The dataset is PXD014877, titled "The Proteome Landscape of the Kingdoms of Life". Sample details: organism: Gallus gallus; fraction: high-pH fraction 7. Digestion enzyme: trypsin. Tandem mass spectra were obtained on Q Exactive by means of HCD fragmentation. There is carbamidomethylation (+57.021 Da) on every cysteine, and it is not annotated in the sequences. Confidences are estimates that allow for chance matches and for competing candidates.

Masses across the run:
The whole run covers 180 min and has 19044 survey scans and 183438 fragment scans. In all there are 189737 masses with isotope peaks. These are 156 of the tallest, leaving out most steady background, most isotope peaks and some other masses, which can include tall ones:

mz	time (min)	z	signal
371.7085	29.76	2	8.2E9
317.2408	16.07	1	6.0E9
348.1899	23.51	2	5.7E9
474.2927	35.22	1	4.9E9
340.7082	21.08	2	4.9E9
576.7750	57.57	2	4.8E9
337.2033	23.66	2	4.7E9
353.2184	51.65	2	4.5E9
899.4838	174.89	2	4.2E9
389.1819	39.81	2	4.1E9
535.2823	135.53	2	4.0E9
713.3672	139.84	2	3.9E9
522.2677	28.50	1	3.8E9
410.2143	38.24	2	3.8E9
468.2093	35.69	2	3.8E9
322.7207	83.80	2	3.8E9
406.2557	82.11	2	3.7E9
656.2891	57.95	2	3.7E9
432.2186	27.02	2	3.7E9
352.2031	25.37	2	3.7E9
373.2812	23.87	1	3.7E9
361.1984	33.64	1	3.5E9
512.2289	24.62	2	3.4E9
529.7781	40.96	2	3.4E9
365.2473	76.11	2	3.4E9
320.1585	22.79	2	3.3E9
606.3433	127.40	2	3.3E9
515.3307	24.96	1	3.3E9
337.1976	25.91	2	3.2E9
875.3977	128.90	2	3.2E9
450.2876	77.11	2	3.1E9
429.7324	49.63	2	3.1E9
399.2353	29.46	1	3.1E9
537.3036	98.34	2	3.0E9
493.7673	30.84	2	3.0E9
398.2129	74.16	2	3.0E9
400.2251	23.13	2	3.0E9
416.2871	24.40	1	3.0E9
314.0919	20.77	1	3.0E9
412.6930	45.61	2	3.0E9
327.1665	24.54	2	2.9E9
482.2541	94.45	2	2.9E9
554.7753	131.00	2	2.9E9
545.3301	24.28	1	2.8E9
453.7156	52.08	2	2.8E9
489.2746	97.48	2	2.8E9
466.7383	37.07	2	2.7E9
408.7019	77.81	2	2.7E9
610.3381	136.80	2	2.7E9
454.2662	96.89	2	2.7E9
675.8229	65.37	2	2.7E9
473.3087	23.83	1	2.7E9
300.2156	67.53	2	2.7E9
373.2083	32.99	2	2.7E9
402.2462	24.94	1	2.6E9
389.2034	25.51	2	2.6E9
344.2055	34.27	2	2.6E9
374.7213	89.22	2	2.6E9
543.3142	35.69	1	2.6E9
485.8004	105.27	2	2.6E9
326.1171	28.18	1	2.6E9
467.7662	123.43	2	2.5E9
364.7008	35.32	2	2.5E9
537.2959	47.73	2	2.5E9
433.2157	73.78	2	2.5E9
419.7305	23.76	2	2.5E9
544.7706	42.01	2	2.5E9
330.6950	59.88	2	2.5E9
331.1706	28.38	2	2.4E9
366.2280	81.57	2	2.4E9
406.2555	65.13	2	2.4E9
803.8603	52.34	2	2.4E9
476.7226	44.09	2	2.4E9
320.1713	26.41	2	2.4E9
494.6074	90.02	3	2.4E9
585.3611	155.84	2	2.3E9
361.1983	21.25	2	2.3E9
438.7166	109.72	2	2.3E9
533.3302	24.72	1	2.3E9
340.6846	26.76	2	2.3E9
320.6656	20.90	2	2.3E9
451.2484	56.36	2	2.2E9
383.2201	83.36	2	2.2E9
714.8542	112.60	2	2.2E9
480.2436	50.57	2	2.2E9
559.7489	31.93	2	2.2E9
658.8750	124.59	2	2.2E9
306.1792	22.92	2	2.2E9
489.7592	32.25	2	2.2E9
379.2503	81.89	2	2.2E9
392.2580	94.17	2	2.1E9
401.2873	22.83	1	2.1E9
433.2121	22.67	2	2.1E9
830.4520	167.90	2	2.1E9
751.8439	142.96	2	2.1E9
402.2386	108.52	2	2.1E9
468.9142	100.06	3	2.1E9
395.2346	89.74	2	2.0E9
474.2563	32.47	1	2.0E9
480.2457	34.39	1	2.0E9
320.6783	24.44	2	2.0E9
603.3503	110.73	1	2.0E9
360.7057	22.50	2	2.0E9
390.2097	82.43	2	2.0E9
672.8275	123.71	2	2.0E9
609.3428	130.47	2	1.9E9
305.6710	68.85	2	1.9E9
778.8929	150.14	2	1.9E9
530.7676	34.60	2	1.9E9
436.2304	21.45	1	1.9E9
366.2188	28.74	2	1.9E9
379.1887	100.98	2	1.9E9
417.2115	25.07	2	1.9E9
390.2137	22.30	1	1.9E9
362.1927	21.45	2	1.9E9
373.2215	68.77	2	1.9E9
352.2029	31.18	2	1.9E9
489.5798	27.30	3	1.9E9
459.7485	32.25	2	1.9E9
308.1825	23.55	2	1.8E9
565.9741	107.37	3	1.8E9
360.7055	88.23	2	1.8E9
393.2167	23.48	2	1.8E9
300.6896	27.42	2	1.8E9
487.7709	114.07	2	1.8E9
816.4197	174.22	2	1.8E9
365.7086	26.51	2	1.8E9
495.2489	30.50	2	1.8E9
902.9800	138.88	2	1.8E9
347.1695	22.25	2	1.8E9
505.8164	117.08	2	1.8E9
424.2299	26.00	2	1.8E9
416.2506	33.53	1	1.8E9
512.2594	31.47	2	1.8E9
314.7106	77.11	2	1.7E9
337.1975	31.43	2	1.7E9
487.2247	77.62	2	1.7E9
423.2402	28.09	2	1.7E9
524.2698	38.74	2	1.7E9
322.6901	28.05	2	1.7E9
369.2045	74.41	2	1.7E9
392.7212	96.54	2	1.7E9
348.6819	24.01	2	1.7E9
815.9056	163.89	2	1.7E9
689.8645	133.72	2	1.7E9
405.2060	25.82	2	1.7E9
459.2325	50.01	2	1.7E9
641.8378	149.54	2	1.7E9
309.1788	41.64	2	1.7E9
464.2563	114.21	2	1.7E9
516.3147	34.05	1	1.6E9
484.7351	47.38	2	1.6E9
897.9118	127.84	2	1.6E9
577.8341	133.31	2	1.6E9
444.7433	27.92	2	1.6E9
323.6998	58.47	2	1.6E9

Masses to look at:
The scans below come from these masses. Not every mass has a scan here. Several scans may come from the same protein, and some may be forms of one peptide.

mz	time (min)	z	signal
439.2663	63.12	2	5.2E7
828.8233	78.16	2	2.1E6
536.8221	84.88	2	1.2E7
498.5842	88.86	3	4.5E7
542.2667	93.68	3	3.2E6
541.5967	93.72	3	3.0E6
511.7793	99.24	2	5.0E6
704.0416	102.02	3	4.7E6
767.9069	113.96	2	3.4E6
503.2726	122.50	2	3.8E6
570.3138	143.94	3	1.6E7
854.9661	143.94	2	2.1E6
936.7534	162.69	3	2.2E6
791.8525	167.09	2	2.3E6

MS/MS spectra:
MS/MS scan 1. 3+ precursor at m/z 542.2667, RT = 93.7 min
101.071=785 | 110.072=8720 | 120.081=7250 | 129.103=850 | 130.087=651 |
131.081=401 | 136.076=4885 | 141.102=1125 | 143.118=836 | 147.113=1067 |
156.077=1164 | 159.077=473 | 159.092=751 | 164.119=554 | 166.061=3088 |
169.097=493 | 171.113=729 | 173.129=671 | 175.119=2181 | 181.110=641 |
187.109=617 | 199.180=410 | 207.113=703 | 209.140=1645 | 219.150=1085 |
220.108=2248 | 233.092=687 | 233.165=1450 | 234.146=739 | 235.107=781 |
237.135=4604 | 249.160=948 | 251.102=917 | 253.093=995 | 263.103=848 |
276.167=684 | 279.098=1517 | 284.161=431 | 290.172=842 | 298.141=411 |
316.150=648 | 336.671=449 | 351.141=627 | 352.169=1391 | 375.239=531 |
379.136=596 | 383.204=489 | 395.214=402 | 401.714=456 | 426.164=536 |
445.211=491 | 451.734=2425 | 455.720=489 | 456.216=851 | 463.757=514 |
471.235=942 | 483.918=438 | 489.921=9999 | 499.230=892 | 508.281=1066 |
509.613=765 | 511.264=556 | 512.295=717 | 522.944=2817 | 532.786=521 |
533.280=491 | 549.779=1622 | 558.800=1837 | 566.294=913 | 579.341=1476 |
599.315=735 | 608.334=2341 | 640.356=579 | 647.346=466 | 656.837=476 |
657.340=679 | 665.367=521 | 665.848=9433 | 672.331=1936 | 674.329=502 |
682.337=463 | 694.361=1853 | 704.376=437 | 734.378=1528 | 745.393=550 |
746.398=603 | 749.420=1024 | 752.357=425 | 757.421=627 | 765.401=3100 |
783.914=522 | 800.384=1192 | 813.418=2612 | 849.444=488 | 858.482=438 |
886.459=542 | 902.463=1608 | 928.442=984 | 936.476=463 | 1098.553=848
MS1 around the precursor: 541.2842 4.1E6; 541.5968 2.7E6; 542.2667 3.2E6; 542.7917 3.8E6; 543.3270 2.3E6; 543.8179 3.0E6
Sequence: YDFVGLQCQHVTR selected as M+2, high, 99%
Source protein: Tumor protein p63 regulated 1 like (TPRG1L, F1P107)
Annotated peaks: Q immonium at 101.07 | H immonium at 110.07 | F immonium at 120.08 | Y immonium at 136.08 | y1 at 175.12 | a2 at 251.10 | y2 at 276.17 | b2 at 279.10 | y3 at 375.24 | b3 at 426.16 | y7-H2O++ at 455.72 | y7-NH3++ at 456.22 | y4 at 512.30 | y9++ at 549.78 | y10++ at 599.32 | y5 at 640.36 | y6 at 800.38 | y7 at 928.44 | y9 at 1098.55

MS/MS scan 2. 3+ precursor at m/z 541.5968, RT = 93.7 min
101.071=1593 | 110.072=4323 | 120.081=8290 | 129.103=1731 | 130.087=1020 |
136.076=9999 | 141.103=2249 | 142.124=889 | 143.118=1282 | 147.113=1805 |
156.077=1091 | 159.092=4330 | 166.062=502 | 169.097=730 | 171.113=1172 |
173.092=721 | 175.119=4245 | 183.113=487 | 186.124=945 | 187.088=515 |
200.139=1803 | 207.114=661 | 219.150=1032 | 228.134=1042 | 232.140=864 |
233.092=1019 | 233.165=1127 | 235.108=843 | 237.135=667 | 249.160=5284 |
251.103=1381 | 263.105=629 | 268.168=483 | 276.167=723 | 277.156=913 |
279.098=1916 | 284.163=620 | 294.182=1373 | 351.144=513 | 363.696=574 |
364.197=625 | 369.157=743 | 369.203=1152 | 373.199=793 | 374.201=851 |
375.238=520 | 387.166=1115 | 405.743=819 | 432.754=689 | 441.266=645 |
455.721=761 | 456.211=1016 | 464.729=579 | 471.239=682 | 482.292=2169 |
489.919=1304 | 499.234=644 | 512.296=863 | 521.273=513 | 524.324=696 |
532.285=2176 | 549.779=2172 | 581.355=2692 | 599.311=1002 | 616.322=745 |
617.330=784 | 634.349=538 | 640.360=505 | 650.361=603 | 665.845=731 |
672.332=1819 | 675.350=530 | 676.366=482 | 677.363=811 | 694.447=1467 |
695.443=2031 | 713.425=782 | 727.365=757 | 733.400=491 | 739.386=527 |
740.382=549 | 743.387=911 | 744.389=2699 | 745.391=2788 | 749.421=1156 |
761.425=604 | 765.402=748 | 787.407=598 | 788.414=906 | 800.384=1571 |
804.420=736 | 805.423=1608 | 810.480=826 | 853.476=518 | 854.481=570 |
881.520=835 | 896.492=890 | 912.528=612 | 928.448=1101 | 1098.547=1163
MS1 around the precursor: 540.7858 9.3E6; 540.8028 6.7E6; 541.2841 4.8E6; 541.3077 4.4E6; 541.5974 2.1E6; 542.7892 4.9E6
Sequence: YDFVGLQCQHVTR, high, 99%
Source protein: Tumor protein p63 regulated 1 like (TPRG1L, F1P107)
Annotated peaks: Q immonium at 101.07 | H immonium at 110.07 | F immonium at 120.08 | Y immonium at 136.08 | y1 at 175.12 | a2 at 251.10 | y2 at 276.17 | b2 at 279.10 | y3 at 375.24 | y7-H2O++ at 455.72 | y7-NH3++ at 456.21 | y7++ at 464.73 | y4 at 512.30 | y8++ at 521.27 | y9++ at 549.78 | y10++ at 599.31 | y5 at 640.36 | y6 at 800.38 | y7 at 928.45 | y9 at 1098.55

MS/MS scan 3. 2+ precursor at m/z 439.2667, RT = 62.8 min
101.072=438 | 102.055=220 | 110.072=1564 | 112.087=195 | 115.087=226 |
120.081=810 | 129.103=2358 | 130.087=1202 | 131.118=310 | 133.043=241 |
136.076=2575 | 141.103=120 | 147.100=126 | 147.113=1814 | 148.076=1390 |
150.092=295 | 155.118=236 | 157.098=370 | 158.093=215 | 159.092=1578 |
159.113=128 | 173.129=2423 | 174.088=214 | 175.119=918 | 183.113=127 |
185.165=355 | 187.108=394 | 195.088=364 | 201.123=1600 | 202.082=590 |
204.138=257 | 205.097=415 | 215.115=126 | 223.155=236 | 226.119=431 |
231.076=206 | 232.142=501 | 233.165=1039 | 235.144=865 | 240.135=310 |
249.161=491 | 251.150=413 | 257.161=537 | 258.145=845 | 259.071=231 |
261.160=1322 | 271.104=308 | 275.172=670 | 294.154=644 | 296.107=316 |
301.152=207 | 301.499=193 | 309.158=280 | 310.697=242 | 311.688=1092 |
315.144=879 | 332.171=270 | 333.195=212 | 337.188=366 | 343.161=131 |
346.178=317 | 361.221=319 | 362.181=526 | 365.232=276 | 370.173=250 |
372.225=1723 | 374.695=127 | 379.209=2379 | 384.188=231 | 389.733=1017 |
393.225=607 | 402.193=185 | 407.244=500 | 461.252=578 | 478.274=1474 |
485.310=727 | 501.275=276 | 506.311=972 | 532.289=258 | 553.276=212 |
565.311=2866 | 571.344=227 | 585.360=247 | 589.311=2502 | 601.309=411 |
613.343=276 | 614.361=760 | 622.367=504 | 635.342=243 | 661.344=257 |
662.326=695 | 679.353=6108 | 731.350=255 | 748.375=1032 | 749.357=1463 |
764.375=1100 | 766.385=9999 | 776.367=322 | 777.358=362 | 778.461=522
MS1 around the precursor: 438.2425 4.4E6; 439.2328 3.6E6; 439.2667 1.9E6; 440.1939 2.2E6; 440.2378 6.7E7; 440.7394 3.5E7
Sequence: unidentified

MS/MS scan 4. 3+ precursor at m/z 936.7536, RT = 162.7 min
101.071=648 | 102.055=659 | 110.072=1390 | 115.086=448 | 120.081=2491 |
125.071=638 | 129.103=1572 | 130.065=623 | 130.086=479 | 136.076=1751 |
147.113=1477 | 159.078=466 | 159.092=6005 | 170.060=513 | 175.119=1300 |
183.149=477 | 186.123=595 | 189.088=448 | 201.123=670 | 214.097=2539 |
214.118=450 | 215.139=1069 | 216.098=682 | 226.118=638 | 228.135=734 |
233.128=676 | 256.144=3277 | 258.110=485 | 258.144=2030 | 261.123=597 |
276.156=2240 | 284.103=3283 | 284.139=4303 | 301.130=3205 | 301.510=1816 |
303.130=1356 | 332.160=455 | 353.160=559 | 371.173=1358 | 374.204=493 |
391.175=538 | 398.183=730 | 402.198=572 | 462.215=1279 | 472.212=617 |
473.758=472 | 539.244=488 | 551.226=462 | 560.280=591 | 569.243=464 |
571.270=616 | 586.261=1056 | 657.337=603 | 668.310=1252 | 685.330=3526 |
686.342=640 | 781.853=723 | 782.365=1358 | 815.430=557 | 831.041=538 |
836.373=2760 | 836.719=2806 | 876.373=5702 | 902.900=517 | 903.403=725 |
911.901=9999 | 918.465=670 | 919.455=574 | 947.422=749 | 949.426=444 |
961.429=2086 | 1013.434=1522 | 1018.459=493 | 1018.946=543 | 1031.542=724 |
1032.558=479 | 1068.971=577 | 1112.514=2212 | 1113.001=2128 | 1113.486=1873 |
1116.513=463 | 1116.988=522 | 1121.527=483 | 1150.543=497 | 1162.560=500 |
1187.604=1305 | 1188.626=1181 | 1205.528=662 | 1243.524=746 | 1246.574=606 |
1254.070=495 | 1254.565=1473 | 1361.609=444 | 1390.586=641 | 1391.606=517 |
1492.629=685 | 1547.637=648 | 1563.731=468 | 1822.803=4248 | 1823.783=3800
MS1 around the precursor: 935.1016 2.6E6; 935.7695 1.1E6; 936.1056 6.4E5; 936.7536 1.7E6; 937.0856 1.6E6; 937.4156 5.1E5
Sequence: WNPWSTNVPYATFTEHPMADADEK selected as M+1, high, 99%
Source protein: Tumor protein p63 regulated 1 like (TPRG1L, F1P107)
Annotated peaks: E immonium at 102.06 | H immonium at 110.07 | F immonium at 120.08 | y1-H2O at 129.10 | y1-NH3 at 130.09 | Y immonium at 136.08 | y1 at 147.11 | W immonium at 159.09 | int NV-CO at 186.12 | int ST at 189.09 | int NV at 214.12 | int TN at 216.10 | int PY-CO at 233.13 | int PW-CO at 256.14 | int ADA at 258.11 | y2-H2O at 258.14 | int PY at 261.12 | y2 at 276.16 | b2-NH3 at 284.10 | int PW at 284.14 | b2 at 301.13 | int STN at 303.13 | int PYA at 332.16 | int PWS-H2O at 353.16 | int PWS at 371.17 | y3 at 391.18 | b3 at 398.18 | int STNV at 402.20 | y4 at 462.22 | int PWSTN at 586.26 | int PWSTNV at 685.33 | y14++ at 781.85 | y22+++ at 836.37 | y8 at 876.37 | y16-H2O++ at 902.90 | y16-NH3++ at 903.40 | y16++ at 911.90 | y17++ at 961.43 | y9 at 1013.43 | y18++ at 1018.46 | y19++ at 1068.97 | y20++ at 1112.51 | y21++ at 1205.53 | y11 at 1243.52 | y22++ at 1254.07 | y22++ M+1 at 1254.57 | y12 at 1390.59 | y16 at 1822.80

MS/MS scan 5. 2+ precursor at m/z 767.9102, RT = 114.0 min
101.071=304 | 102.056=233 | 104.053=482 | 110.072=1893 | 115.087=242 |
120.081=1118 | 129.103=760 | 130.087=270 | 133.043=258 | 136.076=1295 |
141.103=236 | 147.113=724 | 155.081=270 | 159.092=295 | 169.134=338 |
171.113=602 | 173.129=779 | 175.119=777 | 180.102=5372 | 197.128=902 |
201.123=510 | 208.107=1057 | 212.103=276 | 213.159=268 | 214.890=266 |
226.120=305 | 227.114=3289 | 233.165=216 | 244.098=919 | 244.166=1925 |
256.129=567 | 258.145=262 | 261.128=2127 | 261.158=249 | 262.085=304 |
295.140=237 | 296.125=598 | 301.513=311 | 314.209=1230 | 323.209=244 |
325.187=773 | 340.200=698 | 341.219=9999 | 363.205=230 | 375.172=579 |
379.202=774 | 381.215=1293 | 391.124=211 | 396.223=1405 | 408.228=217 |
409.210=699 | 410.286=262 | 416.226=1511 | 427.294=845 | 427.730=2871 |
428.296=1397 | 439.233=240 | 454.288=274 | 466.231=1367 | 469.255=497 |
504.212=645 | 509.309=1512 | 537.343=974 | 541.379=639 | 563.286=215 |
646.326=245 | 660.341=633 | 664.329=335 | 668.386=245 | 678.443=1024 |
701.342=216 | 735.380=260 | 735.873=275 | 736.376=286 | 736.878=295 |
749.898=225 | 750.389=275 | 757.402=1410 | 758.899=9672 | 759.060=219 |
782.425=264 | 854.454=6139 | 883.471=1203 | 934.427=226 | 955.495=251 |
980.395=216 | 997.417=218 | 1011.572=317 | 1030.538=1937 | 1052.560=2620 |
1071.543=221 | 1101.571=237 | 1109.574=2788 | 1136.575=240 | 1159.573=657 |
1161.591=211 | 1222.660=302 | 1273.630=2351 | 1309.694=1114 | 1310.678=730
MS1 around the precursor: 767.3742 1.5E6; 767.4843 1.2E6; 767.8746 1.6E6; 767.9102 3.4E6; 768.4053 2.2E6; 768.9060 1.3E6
Sequence: QPSLGPTPPPFPGSR, fairly high, 90%
Source protein: WAS/WASL interacting protein family member 1 (WIPF1, A0A8V0ZWC2)
Annotated peaks: a1 at 101.07 | F immonium at 120.08 | y1 at 175.12 | b2-H2O at 208.11 | b2 at 226.12 | int GPT at 256.13 | int SLG at 258.15 | b3-H2O at 295.14 | b3-NH3 at 296.13 | y7++ at 379.20 | b4-H2O at 408.23 | b4-NH3 at 409.21 | y4 at 416.23 | y8++ at 427.73 | int PPPF at 439.23 | b5-NH3 at 466.23 | y6 at 660.34 | b7-NH3 at 664.33 | y7 at 757.40 | p-H2O++ at 758.90 | y8 at 854.45 | y9 at 955.50 | y10 at 1052.56 | b11-H2O at 1101.57 | y11 at 1109.57 | y12 at 1222.66 | y13 at 1309.69
Looks chimeric with: LM[Oxidation]NEFTNMPVPPK (2+), giving y1 at 147.11 | y2 at 244.17 | b2 at 261.13 | y3 at 341.22 | b3 at 375.17 | b4 at 504.21 | y5 at 537.34 | y6 at 668.39 | y7 at 782.43 | y8 at 883.47 | b8 at 997.42 | y9 at 1030.54 | y11 at 1273.63

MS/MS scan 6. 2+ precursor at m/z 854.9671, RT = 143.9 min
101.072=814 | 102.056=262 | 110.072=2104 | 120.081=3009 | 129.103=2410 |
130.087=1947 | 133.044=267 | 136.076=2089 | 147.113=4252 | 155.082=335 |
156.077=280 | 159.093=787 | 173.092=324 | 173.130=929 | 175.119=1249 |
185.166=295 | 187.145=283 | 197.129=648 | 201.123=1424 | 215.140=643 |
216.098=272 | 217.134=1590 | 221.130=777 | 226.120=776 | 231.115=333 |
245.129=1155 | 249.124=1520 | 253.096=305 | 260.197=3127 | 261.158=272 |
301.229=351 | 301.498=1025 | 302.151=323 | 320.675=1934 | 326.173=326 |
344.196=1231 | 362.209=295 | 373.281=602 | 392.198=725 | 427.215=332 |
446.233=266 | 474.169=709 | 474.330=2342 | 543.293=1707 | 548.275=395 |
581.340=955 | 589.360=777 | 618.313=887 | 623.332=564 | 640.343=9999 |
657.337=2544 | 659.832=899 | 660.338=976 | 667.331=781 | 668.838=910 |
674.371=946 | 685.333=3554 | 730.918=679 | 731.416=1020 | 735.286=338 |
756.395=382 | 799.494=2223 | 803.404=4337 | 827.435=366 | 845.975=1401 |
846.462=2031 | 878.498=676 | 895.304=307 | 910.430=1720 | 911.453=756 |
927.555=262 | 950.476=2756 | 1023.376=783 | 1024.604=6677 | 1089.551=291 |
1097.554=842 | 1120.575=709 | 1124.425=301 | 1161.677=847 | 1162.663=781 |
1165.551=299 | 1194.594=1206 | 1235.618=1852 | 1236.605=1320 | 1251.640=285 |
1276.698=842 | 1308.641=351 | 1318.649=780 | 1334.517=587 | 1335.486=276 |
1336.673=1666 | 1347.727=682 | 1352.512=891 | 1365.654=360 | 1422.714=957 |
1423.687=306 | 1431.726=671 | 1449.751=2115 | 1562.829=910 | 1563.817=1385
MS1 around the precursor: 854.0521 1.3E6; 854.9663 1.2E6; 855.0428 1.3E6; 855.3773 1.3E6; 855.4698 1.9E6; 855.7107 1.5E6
Sequence: FTIADHPQPIDTLLK, high, 99%
Source protein: Cullin associated and neddylation dissociated 2 (putative) (CAND2, E1BVC2)
Annotated peaks: Q immonium at 101.07 | H immonium at 110.07 | F immonium at 120.08 | y1-H2O at 129.10 | y1-NH3 at 130.09 | y1 at 147.11 | int TI-CO at 187.15 | int TI-H2O at 197.13 | int TI at 215.14 | a2 at 221.13 | int PQ at 226.12 | b2-H2O at 231.12 | b2 at 249.12 | int DH at 253.10 | y2 at 260.20 | int PID at 326.17 | b3-H2O at 344.20 | b3 at 362.21 | y3 at 373.28 | y4 at 474.33 | b5 at 548.28 | y10++ at 581.34 | y5 at 589.36 | b11++ at 618.31 | a6 at 657.34 | b12-H2O++ at 659.83 | b12-H2O++ M+1 at 660.34 | b6-H2O at 667.33 | b12++ at 668.84 | y12++ at 674.37 | b6 at 685.33 | y13++ at 730.92 | y13++ M+1 at 731.42 | y7 at 799.49 | p-H2O++ at 845.98 | p-NH3++ at 846.46 | b8 at 910.43 | y8 at 927.56 | y9 at 1024.60 | b10 at 1120.58 | y10 at 1161.68 | b11 at 1235.62 | y11 at 1276.70 | b12-H2O at 1318.65 | b12 at 1336.67 | y12 at 1347.73 | b13-H2O at 1431.73 | b13 at 1449.75 | b14 at 1562.83

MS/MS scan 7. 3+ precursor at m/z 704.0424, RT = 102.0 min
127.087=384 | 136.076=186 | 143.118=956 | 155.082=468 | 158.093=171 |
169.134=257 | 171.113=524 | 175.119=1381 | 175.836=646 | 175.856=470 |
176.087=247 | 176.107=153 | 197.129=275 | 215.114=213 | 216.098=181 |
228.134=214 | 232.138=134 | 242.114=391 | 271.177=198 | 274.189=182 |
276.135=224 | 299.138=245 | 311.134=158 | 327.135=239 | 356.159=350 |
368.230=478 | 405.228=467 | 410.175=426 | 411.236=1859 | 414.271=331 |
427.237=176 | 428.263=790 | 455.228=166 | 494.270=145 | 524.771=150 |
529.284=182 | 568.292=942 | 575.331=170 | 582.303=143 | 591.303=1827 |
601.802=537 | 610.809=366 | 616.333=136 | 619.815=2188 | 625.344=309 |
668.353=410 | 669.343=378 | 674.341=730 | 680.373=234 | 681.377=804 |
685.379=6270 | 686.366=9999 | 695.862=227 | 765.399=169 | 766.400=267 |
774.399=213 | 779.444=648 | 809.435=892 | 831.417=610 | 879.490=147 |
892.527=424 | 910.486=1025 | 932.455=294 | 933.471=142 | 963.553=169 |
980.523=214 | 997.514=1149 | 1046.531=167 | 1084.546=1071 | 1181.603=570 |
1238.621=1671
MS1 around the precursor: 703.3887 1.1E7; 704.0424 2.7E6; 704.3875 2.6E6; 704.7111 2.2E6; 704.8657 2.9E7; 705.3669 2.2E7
Sequence: ALTHASVVLATNTGASSDGPLK, fairly high, 90%
Source protein: DNA-binding protein SMUBP-2 (IGHMBP2, E1BY42)
Annotated peaks: b4-H2O at 405.23 | y4 at 414.27 | b5 at 494.27 | y6 at 616.33 | b7 at 680.37 | b15-NH3++ at 695.86 | y16++ at 765.40 | y8 at 774.40 | b8 at 779.44 | y9 at 831.42 | b9 at 892.53 | y10 at 932.46 | b10 at 963.55 | y11 at 1046.53

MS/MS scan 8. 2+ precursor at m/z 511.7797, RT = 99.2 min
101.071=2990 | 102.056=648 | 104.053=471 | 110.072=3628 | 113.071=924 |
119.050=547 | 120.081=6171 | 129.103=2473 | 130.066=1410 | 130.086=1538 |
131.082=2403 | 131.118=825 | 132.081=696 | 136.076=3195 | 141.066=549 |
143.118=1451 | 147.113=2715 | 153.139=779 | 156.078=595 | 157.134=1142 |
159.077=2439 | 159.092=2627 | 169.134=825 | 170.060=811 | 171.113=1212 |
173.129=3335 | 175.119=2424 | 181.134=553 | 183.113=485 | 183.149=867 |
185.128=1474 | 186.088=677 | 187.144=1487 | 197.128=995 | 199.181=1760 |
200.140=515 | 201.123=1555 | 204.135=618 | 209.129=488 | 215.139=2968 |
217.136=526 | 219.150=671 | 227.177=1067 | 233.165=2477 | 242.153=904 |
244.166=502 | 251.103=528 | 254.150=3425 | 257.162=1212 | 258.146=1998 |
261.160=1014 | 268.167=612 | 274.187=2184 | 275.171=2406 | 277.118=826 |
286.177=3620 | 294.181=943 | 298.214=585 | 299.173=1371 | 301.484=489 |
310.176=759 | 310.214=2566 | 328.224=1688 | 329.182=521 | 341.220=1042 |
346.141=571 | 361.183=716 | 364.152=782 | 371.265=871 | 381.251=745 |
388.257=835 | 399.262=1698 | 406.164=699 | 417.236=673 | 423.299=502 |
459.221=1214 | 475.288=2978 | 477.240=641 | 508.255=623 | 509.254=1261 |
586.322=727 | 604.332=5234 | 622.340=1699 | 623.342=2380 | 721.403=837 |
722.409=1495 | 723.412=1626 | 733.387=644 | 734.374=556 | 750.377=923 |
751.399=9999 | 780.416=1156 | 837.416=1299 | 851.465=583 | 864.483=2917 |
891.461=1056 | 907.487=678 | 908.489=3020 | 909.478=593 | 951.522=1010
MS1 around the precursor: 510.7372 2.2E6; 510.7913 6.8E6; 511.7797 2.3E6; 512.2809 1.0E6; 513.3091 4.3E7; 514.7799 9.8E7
Sequence: ASLFESIQK, high, 99%
Source protein: Cullin associated and neddylation dissociated 2 (putative) (CAND2, E1BVC2)
Annotated peaks: Q immonium at 101.07 | E immonium at 102.06 | F immonium at 120.08 | y1-H2O at 129.10 | y1-NH3 at 130.09 | a2 at 131.08 | b2-H2O at 141.07 | y1 at 147.11 | b2 at 159.08 | a3 at 244.17 | b3-H2O at 254.15 | y2-H2O at 257.16 | y2-NH3 at 258.15 | y2 at 275.17 | int SIQ at 329.18 | int FES-H2O at 346.14 | int FES at 364.15 | y3 at 388.26 | y4 at 475.29 | y5-H2O at 586.32 | y5 at 604.33 | y6-H2O at 733.39 | y6-NH3 at 734.37 | y6 at 751.40 | y7 at 864.48 | y8 at 951.52

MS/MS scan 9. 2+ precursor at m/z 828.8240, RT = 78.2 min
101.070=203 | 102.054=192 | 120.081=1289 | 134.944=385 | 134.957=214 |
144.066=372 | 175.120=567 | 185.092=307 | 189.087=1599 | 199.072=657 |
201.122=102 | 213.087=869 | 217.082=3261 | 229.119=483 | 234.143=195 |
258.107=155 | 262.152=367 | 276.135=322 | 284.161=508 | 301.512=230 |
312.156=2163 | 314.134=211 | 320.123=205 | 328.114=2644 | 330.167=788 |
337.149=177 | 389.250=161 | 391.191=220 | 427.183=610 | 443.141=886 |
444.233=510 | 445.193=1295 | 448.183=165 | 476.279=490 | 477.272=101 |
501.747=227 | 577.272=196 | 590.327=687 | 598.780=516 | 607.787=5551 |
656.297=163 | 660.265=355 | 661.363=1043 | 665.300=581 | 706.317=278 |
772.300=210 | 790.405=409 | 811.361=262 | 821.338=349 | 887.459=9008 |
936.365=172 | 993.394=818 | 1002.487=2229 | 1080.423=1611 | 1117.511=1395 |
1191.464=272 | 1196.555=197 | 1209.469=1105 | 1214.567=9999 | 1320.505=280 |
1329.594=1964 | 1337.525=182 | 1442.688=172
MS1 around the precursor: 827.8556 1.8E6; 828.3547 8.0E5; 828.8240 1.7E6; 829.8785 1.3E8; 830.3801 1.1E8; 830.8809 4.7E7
Sequence: N[Deamidated]GFQESGDDEWESR, fairly high, 85%
Source protein: WAS/WASL interacting protein family member 1 (WIPF1, A0A8V0ZWC2)
Annotated peaks: Q immonium at 101.07 | E immonium at 102.05 | F immonium at 120.08 | y1 at 175.12 | y2 at 262.15 | b3 at 320.12 | y3 at 391.19 | b4 at 448.18 | y4 at 577.27 | y11-H2O++ at 660.27 | y5 at 706.32 | y6 at 821.34 | y7 at 936.37 | y8 at 993.39 | y9 at 1080.42 | y10-H2O at 1191.46 | y10 at 1209.47 | y11-NH3 at 1320.51 | y11 at 1337.53

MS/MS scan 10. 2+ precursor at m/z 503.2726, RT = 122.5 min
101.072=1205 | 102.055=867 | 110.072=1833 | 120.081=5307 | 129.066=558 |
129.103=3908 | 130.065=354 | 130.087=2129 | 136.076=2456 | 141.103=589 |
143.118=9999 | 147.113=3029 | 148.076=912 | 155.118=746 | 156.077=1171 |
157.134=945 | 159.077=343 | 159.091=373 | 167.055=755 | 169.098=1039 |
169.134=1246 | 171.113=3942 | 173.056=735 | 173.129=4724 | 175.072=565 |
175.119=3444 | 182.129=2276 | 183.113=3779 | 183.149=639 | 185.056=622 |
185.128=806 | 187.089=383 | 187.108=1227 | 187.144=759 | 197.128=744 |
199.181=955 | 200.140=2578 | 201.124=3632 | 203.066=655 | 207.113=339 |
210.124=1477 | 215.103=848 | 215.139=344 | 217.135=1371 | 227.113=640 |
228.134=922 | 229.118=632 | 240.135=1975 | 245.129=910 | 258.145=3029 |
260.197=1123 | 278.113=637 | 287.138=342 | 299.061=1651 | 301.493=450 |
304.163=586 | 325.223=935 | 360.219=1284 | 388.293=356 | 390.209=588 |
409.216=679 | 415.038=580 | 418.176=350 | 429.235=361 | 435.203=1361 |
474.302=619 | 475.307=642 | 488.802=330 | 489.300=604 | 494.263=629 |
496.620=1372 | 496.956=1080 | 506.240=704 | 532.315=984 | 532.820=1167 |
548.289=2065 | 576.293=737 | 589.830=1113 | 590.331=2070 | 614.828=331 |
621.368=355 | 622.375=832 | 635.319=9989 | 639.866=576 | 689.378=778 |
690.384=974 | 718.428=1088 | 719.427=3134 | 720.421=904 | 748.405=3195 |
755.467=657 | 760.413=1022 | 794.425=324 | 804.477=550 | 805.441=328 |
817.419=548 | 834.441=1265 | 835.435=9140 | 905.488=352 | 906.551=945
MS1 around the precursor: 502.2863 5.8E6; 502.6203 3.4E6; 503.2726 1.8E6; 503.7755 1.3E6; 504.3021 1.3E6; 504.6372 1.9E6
Sequence: GLSLSLMER, high, 98%
Source protein: DNA-binding protein SMUBP-2 (IGHMBP2, E1BY42)
Annotated peaks: E immonium at 102.06 | a2 at 143.12 | b2 at 171.11 | y1 at 175.12 | b3-H2O at 240.14 | b3 at 258.15 | y2-NH3 at 287.14 | y2 at 304.16 | y7-H2O++ at 409.22 | y3-NH3 at 418.18 | y3 at 435.20 | y4 at 548.29 | y5 at 635.32 | y6 at 748.41 | y7-H2O at 817.42 | y7 at 835.44

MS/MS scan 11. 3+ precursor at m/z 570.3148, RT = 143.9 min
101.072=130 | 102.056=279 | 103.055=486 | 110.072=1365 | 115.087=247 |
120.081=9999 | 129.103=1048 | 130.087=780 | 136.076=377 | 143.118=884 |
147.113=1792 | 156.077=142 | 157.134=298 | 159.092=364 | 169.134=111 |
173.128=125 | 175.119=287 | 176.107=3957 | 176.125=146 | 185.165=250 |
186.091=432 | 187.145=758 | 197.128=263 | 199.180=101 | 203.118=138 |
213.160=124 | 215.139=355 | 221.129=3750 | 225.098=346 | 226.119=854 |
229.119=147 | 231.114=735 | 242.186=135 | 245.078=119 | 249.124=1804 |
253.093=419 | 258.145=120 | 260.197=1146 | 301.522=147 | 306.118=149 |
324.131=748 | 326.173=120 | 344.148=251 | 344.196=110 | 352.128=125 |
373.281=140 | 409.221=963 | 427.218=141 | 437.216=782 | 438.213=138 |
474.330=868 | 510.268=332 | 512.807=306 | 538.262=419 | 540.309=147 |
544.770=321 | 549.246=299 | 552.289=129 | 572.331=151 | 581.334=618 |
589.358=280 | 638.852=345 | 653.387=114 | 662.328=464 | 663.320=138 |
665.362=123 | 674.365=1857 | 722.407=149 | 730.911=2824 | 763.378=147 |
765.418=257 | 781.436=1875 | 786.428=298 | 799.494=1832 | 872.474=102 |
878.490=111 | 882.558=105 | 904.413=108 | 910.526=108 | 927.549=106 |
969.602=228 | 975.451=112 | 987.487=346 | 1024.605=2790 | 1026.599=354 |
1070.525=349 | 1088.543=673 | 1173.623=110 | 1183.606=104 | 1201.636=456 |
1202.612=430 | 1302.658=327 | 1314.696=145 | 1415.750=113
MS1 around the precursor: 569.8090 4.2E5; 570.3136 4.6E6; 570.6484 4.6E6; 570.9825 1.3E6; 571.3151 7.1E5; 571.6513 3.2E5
The same neutral mass as scan 6, in a different charge state and at about the same time. The peaks in common include that scan's y4, y5, y7, y8, y9, y10++, y12++ and y13++.
Sequence: FTIADHPQPIDTLLK, high, 99%
Source protein: Cullin associated and neddylation dissociated 2 (putative) (CAND2, E1BVC2)
Annotated peaks: Q immonium at 101.07 | H immonium at 110.07 | F immonium at 120.08 | y1-H2O at 129.10 | y1-NH3 at 130.09 | y1 at 147.11 | y3++ at 187.15 | int TI-H2O at 197.13 | int TI at 215.14 | a2 at 221.13 | int DH-CO at 225.10 | int PQ at 226.12 | int ID at 229.12 | b2-H2O at 231.11 | y2-H2O at 242.19 | b2 at 249.12 | int DH at 253.09 | y2 at 260.20 | int ADH at 324.13 | int PID at 326.17 | b3-H2O at 344.20 | y3 at 373.28 | int PIDT at 427.22 | int IADH at 437.22 | y4 at 474.33 | y9++ at 512.81 | y5-NH3 at 572.33 | y10++ at 581.33 | y5 at 589.36 | y11++ at 638.85 | int PIDTLL at 653.39 | y12-H2O++ at 665.36 | y12++ at 674.37 | y13++ at 730.91 | y14++ at 781.44 | y7 at 799.49 | y8-NH3 at 910.53 | y8 at 927.55 | y9 at 1024.61

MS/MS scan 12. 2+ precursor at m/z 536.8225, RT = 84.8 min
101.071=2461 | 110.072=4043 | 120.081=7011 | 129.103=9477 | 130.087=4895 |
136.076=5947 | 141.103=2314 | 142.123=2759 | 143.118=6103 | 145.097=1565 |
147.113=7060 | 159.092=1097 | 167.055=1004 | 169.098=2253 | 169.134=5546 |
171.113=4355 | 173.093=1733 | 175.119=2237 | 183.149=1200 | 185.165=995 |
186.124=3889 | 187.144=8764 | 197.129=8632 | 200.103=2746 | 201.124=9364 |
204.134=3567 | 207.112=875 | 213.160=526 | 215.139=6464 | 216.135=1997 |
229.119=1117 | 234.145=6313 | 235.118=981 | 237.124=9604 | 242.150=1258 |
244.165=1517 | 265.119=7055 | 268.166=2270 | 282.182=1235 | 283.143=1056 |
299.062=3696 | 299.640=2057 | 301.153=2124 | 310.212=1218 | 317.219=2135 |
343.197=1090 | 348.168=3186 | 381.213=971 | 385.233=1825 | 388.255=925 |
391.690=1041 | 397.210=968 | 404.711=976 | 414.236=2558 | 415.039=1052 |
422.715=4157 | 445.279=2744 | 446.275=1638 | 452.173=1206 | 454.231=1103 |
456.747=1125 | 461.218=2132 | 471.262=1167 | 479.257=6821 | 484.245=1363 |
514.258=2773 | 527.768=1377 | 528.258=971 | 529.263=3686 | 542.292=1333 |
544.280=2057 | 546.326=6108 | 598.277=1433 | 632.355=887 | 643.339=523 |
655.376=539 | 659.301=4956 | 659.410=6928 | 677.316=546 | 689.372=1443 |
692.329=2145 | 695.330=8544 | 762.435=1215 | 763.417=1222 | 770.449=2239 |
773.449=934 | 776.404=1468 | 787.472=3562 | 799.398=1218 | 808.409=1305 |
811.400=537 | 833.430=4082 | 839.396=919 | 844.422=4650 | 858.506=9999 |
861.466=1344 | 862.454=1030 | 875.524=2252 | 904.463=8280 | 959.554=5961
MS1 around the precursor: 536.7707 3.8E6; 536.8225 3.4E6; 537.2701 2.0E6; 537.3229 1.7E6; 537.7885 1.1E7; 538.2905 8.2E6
Sequence: ITAQLTGAIGK, high, 99%
Source protein: Cullin associated and neddylation dissociated 2 (putative) (CAND2, E1BVC2)
Annotated peaks: Q immonium at 101.07 | y1-H2O at 129.10 | y1-NH3 at 130.09 | y1 at 147.11 | y2-H2O at 186.12 | a2 at 187.14 | b2-H2O at 197.13 | y2 at 204.13 | b2 at 215.14 | int GAI at 242.15 | b3-H2O at 268.17 | int TAQ-H2O at 283.14 | int TAQ at 301.15 | y3 at 317.22 | int QLT at 343.20 | y8-H2O++ at 385.23 | y4 at 388.26 | b4-NH3 at 397.21 | b4 at 414.24 | y5 at 445.28 | y6 at 546.33 | y7 at 659.41 | y8-NH3 at 770.45 | y8 at 787.47 | y9 at 858.51 | y10 at 959.55

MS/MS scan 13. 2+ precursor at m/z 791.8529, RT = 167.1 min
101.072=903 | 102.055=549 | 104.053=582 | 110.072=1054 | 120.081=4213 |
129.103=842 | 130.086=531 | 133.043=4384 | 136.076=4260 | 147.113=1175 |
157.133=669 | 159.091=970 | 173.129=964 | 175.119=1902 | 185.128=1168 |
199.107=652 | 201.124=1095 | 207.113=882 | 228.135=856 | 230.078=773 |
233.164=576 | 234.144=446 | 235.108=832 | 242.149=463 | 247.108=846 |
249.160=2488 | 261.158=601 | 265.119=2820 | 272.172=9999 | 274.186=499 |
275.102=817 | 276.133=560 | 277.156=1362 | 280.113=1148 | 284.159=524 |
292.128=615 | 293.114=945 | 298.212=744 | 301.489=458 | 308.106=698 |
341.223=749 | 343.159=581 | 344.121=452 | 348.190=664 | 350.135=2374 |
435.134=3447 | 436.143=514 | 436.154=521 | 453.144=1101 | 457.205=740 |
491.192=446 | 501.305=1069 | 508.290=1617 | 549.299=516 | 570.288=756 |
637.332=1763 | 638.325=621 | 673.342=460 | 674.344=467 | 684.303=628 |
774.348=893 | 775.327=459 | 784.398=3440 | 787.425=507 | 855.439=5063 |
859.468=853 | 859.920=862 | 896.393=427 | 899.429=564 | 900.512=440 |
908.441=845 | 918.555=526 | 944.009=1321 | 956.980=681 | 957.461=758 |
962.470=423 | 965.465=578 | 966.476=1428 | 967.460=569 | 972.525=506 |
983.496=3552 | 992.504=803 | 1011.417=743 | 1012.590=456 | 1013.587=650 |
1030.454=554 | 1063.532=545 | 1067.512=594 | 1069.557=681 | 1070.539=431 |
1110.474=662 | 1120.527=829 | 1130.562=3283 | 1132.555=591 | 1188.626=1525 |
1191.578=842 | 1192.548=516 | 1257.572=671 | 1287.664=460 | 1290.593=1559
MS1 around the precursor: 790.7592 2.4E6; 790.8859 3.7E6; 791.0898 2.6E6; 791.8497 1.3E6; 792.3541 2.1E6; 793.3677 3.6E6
Sequence: EYCFQAFESFVR, high, 99%
Source protein: Cullin associated and neddylation dissociated 2 (putative) (CAND2, E1BVC2)
Annotated peaks: Q immonium at 101.07 | a1 at 102.06 | F immonium at 120.08 | C(cam) immonium at 133.04 | Y immonium at 136.08 | y1 at 175.12 | a2 at 265.12 | y2 at 274.19 | b2-H2O at 275.10 | b2 at 293.11 | b3-H2O at 435.13 | b3 at 453.14 | y4 at 508.29 | y5 at 637.33 | y6 at 784.40 | y7 at 855.44 | y8-NH3 at 966.48 | y8 at 983.50 | y9 at 1130.56 | y10 at 1290.59

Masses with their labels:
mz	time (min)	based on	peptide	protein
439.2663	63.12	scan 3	unknown	-
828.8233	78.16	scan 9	N[Deamidated]GFQESGDDEWESR	WIPF1
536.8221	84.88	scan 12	ITAQLTGAIGK	CAND2
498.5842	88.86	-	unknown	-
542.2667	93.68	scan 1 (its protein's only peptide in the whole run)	YDFVGLQCQHVTR selected as M+2	TPRG1L (rests on one peptide)
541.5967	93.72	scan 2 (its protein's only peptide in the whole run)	YDFVGLQCQHVTR	TPRG1L (rests on one peptide)
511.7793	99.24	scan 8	ASLFESIQK	CAND2
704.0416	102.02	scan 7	ALTHASVVLATNTGASSDGPLK	IGHMBP2
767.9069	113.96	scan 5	QPSLGPTPPPFPGSR	WIPF1
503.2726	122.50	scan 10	GLSLSLMER	IGHMBP2
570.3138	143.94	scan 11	FTIADHPQPIDTLLK	CAND2
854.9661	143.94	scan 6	FTIADHPQPIDTLLK	CAND2
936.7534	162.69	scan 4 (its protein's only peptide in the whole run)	WNPWSTNVPYATFTEHPMADADEK selected as M+1	TPRG1L (rests on one peptide)
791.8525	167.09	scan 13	EYCFQAFESFVR	CAND2

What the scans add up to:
- Scans 1, 2 and 4: 2 peptides of Tumor protein p63 regulated 1 like (TPRG1L, F1P107). These scans cover residues 120-132 and 177-200 of its 270 residues.
- Scans 5 and 9: 2 peptides of WAS/WASL interacting protein family member 1 (WIPF1, A0A8V0ZWC2). These scans cover residues 188-202 and 415-428 of its 505 residues.
- Scans 6, 8, 11, 12 and 13: 4 peptides of Cullin associated and neddylation dissociated 2 (putative) (CAND2, E1BVC2). These scans cover residues 134-144, 273-284, 997-1011 and 1215-1223 of its 1237 residues.
- Scans 7 and 10: 2 peptides of DNA-binding protein SMUBP-2 (IGHMBP2, E1BY42). These scans cover residues 337-358 and 413-421 of its 988 residues.